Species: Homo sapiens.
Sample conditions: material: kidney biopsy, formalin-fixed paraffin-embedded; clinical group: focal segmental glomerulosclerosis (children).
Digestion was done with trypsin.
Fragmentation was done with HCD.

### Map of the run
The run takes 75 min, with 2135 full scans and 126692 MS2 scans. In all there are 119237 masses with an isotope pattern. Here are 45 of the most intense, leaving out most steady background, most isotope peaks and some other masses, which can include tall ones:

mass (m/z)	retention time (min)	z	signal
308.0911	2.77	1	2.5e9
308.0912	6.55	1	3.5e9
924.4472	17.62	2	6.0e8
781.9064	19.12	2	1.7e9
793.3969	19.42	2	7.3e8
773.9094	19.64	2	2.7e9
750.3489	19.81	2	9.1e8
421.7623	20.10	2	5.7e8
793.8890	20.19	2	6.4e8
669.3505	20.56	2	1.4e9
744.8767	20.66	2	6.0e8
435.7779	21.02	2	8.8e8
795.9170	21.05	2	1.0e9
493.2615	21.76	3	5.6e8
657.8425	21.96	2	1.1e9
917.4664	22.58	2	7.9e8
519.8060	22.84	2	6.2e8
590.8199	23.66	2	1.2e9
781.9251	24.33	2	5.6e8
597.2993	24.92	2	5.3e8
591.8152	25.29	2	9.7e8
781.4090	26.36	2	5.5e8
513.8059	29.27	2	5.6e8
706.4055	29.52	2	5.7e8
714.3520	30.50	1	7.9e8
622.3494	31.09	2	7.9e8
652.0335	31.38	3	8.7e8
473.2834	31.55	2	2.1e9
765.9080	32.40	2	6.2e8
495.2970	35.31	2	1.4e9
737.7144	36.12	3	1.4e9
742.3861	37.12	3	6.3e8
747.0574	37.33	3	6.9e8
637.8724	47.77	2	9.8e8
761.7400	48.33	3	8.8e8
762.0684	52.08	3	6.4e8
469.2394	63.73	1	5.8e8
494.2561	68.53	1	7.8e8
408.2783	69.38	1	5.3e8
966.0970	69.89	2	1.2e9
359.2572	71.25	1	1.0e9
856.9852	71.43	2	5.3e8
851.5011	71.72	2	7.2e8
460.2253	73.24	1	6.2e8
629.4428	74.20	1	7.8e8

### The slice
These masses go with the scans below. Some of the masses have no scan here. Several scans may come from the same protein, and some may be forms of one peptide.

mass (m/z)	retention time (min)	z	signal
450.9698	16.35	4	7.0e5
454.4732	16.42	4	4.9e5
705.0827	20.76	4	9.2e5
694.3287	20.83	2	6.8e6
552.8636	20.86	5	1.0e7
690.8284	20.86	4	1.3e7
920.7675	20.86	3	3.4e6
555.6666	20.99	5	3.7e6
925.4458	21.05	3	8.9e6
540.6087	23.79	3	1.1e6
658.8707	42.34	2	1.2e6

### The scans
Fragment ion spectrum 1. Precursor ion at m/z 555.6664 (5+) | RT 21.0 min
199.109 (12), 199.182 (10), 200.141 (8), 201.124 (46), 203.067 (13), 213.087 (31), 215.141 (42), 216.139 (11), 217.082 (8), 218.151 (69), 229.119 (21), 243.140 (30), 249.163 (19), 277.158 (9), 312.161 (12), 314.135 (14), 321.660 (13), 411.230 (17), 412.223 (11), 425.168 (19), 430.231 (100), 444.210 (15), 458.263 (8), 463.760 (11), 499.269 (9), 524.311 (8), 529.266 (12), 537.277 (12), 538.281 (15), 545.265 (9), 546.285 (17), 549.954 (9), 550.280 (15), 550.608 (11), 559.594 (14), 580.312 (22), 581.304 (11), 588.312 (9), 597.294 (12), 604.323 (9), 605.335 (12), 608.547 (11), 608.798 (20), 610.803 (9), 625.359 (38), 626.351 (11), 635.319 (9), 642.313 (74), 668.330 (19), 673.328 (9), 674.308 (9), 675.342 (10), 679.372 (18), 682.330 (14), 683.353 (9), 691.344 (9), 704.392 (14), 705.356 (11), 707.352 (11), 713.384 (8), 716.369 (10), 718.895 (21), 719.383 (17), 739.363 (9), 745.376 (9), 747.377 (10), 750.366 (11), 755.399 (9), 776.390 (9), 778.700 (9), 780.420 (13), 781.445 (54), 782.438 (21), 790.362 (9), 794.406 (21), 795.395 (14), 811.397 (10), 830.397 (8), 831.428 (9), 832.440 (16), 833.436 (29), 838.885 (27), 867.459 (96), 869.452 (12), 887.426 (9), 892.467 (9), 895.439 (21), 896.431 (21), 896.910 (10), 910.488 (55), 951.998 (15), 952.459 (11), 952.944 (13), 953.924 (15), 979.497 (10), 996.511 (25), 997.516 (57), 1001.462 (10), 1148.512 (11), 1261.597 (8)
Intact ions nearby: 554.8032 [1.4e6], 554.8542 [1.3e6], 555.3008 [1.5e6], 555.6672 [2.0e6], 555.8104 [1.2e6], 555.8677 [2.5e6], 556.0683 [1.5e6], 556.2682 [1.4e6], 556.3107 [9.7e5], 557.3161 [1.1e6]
Putative IDs: none found

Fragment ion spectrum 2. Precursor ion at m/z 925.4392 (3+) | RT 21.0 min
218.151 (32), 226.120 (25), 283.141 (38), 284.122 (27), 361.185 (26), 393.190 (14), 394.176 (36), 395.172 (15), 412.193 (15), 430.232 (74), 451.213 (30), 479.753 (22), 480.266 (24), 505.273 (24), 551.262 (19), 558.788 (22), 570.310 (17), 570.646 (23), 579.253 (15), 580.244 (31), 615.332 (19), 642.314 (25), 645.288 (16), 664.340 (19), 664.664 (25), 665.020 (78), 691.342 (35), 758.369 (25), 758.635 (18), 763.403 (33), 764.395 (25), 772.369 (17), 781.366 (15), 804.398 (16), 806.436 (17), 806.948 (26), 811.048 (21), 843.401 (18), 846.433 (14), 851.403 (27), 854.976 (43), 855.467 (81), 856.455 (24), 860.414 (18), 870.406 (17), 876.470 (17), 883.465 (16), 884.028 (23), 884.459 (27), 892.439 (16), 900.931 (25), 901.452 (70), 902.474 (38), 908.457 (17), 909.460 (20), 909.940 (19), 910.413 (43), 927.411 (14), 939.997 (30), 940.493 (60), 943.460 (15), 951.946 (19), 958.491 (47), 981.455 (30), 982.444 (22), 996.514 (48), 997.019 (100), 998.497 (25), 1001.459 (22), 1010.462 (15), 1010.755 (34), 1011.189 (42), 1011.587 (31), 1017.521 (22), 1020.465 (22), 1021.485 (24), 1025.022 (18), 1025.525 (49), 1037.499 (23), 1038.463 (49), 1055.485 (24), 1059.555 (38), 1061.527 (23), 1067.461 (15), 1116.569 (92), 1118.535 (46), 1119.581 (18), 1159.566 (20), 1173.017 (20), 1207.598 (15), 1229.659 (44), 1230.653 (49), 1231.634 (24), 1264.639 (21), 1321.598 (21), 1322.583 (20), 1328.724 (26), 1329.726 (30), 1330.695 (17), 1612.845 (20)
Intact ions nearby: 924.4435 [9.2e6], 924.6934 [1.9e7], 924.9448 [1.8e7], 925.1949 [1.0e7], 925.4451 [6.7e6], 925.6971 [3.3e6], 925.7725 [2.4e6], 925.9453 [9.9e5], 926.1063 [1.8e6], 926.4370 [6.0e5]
Putative IDs:
1) IDDPTDSKPEDWDK[Methyl]PEHIPDPDAK 20%
2) IDDPTDSKPE[Methyl]DWDKPEHIPDPDAK 5%
3) IDDPTDSKPEDWD[Methyl]KPEHIPDPDAK 5%
4) IDDPTDSKPED[Methyl]WDKPEHIPDPDAK 5%
5) something unlisted 65%
Same sequence; the site is what is uncertain.
What each peak is under the best match: 430.232 = y4, 1118.535 = y10, 218.151 = y2, 642.314 = y6, 1021.485 = y9, 1001.459 = b17-H2O^2, 811.048 = y21^3, 1322.583 = y23-NH3^2, 1173.017 = b20^2, 951.946 = y16^2, 551.262 = y10-NH3^2, 772.369 = y13-H2O^2, 892.439 = y8, 1010.462 = b17^2

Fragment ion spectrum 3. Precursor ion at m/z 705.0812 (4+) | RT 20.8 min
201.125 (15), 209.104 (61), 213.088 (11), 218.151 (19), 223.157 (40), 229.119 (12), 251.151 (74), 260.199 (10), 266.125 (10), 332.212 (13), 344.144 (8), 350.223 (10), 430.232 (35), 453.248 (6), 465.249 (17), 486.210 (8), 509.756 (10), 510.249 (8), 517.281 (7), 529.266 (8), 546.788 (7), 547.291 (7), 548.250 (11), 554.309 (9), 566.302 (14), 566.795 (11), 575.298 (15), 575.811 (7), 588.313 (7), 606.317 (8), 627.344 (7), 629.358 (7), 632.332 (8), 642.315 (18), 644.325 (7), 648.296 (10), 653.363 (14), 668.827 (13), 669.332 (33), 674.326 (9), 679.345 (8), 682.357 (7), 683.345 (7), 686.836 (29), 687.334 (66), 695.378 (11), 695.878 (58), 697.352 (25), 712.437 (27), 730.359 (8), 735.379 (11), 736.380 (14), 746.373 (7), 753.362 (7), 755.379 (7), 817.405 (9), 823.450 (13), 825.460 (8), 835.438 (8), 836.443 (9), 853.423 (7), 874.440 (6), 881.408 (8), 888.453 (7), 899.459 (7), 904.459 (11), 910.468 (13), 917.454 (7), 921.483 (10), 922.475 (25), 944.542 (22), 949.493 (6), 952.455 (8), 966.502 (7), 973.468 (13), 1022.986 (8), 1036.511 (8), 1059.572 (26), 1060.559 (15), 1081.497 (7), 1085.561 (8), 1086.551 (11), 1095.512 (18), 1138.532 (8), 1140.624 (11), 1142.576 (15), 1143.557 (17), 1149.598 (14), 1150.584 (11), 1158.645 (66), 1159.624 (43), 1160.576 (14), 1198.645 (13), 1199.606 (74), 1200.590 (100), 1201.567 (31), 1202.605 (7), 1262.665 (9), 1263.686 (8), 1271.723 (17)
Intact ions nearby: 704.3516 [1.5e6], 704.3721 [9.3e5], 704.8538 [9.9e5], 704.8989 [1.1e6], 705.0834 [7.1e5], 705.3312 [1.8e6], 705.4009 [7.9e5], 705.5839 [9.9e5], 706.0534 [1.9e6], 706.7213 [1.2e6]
Putative IDs:
1) IDDPTDSKPEDWDKPEH[Carbamidomethyl]IPDPDAK 30%
2) something unlisted 70%
What each peak is: 430.232 = y4, 218.151 = y2, 642.315 = y6, 201.125 = a2, 973.468 = y16^2, 229.119 = b2, 548.250 = b14^3, 344.144 = b3, 1138.532 = y19^2, 949.493 = y8

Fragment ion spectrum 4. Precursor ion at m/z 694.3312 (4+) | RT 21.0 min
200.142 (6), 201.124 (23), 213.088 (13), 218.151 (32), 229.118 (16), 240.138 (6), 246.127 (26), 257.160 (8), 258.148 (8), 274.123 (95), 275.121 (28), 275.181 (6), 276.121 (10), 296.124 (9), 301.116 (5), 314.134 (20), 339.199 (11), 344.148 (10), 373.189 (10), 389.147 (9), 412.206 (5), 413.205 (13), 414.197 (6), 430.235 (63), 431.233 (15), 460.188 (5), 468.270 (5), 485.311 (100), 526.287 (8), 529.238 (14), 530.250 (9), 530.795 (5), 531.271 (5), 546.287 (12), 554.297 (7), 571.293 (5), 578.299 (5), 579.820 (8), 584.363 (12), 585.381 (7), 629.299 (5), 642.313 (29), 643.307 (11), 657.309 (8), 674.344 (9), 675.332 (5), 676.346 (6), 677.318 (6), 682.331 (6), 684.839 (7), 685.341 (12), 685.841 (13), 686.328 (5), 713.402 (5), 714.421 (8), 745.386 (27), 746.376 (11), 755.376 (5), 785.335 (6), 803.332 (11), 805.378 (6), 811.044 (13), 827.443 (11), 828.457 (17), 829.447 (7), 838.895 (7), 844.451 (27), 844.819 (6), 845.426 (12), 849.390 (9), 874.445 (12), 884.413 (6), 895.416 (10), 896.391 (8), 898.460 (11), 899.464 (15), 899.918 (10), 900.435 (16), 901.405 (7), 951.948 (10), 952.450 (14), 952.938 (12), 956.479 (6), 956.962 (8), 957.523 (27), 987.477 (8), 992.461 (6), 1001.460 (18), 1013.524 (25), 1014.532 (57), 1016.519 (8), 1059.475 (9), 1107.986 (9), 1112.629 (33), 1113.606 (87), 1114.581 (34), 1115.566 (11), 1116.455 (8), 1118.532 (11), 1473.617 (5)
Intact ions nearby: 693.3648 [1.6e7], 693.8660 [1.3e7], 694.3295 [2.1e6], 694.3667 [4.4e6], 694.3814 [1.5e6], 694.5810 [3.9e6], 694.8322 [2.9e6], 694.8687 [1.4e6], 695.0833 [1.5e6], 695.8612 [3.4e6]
Putative IDs: not identified

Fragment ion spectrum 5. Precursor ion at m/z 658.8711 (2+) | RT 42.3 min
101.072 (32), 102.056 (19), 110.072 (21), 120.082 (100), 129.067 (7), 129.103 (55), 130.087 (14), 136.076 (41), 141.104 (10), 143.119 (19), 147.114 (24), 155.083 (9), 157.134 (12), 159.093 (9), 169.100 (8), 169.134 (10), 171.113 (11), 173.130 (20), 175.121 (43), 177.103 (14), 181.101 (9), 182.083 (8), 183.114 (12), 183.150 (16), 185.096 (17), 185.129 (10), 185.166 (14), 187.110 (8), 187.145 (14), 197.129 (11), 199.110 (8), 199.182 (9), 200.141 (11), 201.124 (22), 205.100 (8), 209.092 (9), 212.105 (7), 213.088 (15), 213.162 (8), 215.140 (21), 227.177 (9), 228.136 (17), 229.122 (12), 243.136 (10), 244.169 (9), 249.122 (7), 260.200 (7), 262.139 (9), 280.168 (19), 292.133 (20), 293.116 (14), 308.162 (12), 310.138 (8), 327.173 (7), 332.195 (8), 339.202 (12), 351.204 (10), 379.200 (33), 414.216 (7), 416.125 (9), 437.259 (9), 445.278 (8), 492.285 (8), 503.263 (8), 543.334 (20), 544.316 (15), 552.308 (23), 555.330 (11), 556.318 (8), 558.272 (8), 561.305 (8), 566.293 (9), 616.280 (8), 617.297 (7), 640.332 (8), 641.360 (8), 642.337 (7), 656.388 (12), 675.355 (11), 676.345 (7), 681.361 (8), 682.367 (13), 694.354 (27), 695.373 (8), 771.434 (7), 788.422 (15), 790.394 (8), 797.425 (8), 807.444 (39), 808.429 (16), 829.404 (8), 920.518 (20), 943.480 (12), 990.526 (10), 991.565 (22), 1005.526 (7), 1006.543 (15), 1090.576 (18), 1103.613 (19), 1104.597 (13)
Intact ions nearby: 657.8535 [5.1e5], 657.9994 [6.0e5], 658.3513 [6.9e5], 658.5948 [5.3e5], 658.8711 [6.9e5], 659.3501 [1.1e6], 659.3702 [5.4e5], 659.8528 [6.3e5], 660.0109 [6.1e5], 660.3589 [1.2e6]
Putative IDs:
1) EPVALLQEVYR 99%
What each peak is: 175.121 = y1, 136.076 = Imm-Y, 807.444 = y6, 379.200 = b4-H2O, 101.072 = Imm-Q, 694.354 = y5, 991.565 = y8, 920.518 = y7, 102.056 = a1, 308.162 = b3-H2O, 209.092 = b2-H2O, 437.259 = y3, 566.293 = y4, 790.394 = y6-NH3, 199.110 = a2, 492.285 = b5-H2O, 676.345 = y5-H2O

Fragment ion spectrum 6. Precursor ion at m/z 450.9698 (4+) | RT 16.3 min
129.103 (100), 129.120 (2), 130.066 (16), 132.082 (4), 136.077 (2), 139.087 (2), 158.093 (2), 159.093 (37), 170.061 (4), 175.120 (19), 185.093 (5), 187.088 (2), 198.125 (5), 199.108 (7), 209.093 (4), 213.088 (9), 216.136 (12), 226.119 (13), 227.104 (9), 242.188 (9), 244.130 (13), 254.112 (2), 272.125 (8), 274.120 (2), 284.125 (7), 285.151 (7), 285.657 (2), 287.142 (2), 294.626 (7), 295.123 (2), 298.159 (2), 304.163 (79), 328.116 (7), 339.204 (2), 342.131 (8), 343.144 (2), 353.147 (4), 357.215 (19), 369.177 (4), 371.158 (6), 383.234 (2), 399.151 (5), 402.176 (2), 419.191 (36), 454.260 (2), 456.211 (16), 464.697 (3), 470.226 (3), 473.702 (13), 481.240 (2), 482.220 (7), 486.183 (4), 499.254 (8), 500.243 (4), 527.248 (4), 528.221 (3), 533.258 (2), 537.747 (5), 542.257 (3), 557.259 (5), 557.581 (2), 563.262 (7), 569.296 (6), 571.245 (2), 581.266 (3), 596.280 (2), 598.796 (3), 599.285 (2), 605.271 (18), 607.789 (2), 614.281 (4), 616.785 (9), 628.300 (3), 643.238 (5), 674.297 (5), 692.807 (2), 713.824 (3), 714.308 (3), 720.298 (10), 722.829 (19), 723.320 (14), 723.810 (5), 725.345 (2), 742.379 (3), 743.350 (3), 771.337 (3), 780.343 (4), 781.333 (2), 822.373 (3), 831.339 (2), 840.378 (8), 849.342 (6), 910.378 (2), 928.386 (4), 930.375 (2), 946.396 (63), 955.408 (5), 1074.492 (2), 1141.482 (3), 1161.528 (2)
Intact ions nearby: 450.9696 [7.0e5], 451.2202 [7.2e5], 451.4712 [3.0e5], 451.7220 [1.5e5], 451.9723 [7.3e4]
Putative IDs:
1) IKDPDASKPEDWDER 99%
What each peak is: 304.163 = y2, 946.396 = y7, 159.093 = Imm-W, 419.191 = y3, 357.215 = b3, 722.829 = y12^2, 175.120 = y1, 605.271 = y4, 456.211 = int(KDPD), 473.702 = y7^2, 244.130 = int(KD), 216.136 = int(SK), 720.298 = y5, 227.104 = int(PE), 213.088 = int(DP), 616.785 = y10^2, 242.188 = b2, 342.131 = int(PED), 499.254 = int(PDASK), 199.108 = int(PE-CO), 482.220 = y12^3, 328.116 = int(DPD), 294.626 = y4-NH3^2, 563.262 = y14^3, 285.151 = b5^2, 284.125 = int(PDA), 849.342 = y6, 371.158 = int(PDAS), 569.296 = b5, 537.747 = y8^2, 674.297 = y11^2, 643.238 = int(PEDWD), 185.093 = int(DP-CO), 399.151 = int(DPDA), 198.125 = int(SK-H2O), 209.093 = int(PE-H2O), 928.386 = y7-H2O, 780.343 = y13^2, 581.266 = y9^2, 598.796 = b11^2, 713.824 = y12-H2O^2, 470.226 = int(KPED), 464.697 = y7-H2O^2, 714.308 = y12-NH3^2, 771.337 = y13-H2O^2, 339.204 = b3-H2O, 158.093 = y1-NH3, 1074.492 = y8, 1161.528 = y9, 831.339 = y6-H2O

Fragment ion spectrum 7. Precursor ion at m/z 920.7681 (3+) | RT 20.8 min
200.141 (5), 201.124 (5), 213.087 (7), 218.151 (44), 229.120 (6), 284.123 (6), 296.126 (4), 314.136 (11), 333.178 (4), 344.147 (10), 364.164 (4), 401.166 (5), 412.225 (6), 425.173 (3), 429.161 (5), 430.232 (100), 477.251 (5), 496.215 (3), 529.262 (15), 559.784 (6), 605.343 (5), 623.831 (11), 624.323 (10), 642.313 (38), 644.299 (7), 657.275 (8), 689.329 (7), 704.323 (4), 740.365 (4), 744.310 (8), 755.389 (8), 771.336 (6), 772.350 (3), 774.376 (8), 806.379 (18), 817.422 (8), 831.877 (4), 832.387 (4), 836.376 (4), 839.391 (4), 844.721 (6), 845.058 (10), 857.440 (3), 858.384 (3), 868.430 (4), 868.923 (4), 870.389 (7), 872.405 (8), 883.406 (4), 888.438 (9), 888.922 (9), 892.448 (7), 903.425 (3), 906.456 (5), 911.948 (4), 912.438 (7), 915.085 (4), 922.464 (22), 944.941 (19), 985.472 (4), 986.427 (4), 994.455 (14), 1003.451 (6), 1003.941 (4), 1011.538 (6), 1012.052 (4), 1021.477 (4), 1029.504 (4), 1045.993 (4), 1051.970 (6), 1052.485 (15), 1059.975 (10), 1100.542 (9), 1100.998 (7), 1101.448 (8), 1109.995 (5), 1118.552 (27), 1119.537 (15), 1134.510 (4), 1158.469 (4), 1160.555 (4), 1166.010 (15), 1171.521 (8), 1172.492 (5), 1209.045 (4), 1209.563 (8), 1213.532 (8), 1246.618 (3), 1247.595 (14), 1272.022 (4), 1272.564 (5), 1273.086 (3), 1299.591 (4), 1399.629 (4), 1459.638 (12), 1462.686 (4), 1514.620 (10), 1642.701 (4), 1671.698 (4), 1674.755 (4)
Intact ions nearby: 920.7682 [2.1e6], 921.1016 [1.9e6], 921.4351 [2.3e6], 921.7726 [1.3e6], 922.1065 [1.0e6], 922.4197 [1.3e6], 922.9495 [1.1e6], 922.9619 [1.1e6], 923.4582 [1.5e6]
Putative IDs:
1) IDDPTDSKPEDWDKPEHIPDPDAK 99%
What each peak is: 430.232 = y4, 218.151 = y2, 642.313 = y6, 1118.552 = y10, 944.941 = y16^2, 806.379 = y21^3, 1166.010 = b20^2, 529.262 = int(PTDSK), 1052.485 = y18^2, 994.455 = b17-H2O^2, 314.136 = int(DPT), 623.831 = y11^2, 845.058 = y22^3+i, 344.147 = b3, 1514.620 = b13, 1059.975 = b18^2, 1100.542 = y10-H2O, 657.275 = b6, 755.389 = y7, 744.310 = b7, 774.376 = y13^2, 1213.532 = b11, 872.405 = b8, 213.087 = int(DP), 689.329 = int(PEHIPD), 892.448 = y8, 1100.998 = y19-H2O^2, 870.389 = b15^2, 771.336 = int(PEDWDK), 1003.451 = b17^2, 559.784 = y10^2, 412.225 = y4-H2O, 229.120 = b2, 284.123 = int(PDA), 844.721 = y22^3, 1109.995 = y19^2, 429.161 = int(DDPT), 477.251 = int(PEHI), 401.166 = int(PTDS), 200.141 = y2-H2O, 201.124 = a2, 1209.045 = y21^2, 296.126 = int(DPT-H2O), 1021.477 = y9, 1399.629 = b12, 1160.555 = y20^2, 831.877 = y14^2, 1642.701 = b14, 333.178 = y3, 915.085 = precursor-NH3^3, 364.164 = int(PEH), 1246.618 = y11

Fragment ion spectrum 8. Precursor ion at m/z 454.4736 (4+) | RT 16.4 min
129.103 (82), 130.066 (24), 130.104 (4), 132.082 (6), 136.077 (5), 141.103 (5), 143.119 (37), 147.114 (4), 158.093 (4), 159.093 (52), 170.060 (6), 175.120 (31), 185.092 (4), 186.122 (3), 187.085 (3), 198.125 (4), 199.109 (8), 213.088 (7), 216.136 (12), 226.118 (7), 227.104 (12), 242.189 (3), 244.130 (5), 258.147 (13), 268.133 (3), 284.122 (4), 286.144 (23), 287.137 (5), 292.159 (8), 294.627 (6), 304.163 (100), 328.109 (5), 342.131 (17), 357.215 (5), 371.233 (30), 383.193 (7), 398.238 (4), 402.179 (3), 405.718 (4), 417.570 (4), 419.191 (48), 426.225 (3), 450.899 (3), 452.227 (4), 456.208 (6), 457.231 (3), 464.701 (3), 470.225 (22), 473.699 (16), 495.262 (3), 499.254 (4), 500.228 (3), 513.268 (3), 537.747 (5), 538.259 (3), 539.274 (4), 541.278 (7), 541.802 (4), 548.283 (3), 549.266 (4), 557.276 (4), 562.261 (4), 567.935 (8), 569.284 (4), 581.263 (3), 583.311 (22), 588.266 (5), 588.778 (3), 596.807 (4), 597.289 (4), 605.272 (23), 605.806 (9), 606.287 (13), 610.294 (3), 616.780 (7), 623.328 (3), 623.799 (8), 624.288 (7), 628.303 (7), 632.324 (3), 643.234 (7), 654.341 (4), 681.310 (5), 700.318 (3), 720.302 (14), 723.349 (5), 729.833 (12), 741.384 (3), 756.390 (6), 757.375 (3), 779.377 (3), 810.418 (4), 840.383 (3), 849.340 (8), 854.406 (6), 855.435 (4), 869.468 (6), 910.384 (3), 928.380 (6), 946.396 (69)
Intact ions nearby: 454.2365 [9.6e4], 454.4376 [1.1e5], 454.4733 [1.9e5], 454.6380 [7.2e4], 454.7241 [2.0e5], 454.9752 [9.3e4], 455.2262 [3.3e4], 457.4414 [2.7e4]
Putative IDs: unknown

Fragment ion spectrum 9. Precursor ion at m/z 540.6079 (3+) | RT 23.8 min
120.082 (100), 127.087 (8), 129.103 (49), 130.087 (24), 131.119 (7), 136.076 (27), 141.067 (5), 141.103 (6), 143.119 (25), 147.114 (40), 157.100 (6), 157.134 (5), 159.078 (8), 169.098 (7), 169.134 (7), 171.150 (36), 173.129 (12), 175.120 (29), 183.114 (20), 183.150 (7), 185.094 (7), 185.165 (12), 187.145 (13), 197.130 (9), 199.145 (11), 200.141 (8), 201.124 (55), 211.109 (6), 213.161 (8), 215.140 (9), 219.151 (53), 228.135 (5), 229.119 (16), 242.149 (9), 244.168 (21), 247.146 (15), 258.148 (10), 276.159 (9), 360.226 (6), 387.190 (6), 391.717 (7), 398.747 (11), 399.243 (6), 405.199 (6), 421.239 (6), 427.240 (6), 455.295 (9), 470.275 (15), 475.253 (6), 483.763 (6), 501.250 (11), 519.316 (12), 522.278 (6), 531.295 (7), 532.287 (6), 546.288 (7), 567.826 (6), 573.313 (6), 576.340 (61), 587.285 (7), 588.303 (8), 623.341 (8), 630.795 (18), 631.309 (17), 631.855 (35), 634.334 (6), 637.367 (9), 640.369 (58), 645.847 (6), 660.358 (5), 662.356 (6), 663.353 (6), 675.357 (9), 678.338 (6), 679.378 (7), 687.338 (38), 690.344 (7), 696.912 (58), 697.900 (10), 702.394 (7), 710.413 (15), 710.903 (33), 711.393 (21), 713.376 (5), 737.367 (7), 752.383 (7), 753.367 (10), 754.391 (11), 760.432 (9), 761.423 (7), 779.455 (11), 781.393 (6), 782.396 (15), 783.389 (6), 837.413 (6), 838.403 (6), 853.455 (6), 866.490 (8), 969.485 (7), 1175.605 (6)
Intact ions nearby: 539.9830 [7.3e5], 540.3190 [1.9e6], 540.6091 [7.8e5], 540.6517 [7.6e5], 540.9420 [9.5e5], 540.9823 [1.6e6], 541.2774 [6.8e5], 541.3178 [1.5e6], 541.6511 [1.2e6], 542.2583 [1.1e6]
Putative IDs:
1) FVLSSGK[Methyl]FYGDEEK 55%
2) FVLSSGKFYGD[Methyl]EEK 25%
3) something unlisted 20%
Same sequence; the site is what is uncertain.
What each peak is under the best match: 120.082 = Imm-F, 219.151 = a2, 129.103 = y1-H2O, 147.114 = y1, 687.338 = y12^2, 136.076 = Imm-Y, 130.087 = y1-NH3, 630.795 = y11^2, 247.146 = b2, 258.148 = y2-H2O, 276.159 = y2, 737.367 = b13^2, 587.285 = y10^2, 387.190 = y3-H2O, 360.226 = b3, 678.338 = y12-H2O^2, 573.313 = b6-H2O, 405.199 = y3, 522.278 = b9^2

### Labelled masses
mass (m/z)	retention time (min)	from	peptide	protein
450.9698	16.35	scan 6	IKDPDASKPEDWDER	CALR
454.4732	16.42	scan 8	unknown	-
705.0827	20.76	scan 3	IDDPTDSKPEDWDKPEH[Carbamidomethyl]IPDPDAK (only a guess)	CALR, if the peptide is right
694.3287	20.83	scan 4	unknown	-
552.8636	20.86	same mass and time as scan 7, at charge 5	IDDPTDSKPEDWDKPEHIPDPDAK	CALR
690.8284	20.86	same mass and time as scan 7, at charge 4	IDDPTDSKPEDWDKPEHIPDPDAK	CALR
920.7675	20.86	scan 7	IDDPTDSKPEDWDKPEHIPDPDAK	CALR
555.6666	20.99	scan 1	unknown	-
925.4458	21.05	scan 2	IDDPTDSKPEDWDK[Methyl]PEHIPDPDAK (only a guess)	CALR, if the peptide is right
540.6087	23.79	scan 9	FVLSSGK[Methyl]FYGDEEK (uncertain)	CALR, if the peptide is right
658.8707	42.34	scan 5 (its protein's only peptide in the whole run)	EPVALLQEVYR	ADGRL4 (rests on one peptide)

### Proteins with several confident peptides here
- Scans 6 and 7: 2 peptides of Calreticulin (CALR, P27797). These scans cover residues 208-222 and 225-248 of its 417 residues. Scans 2, 3 and 9 may belong here too.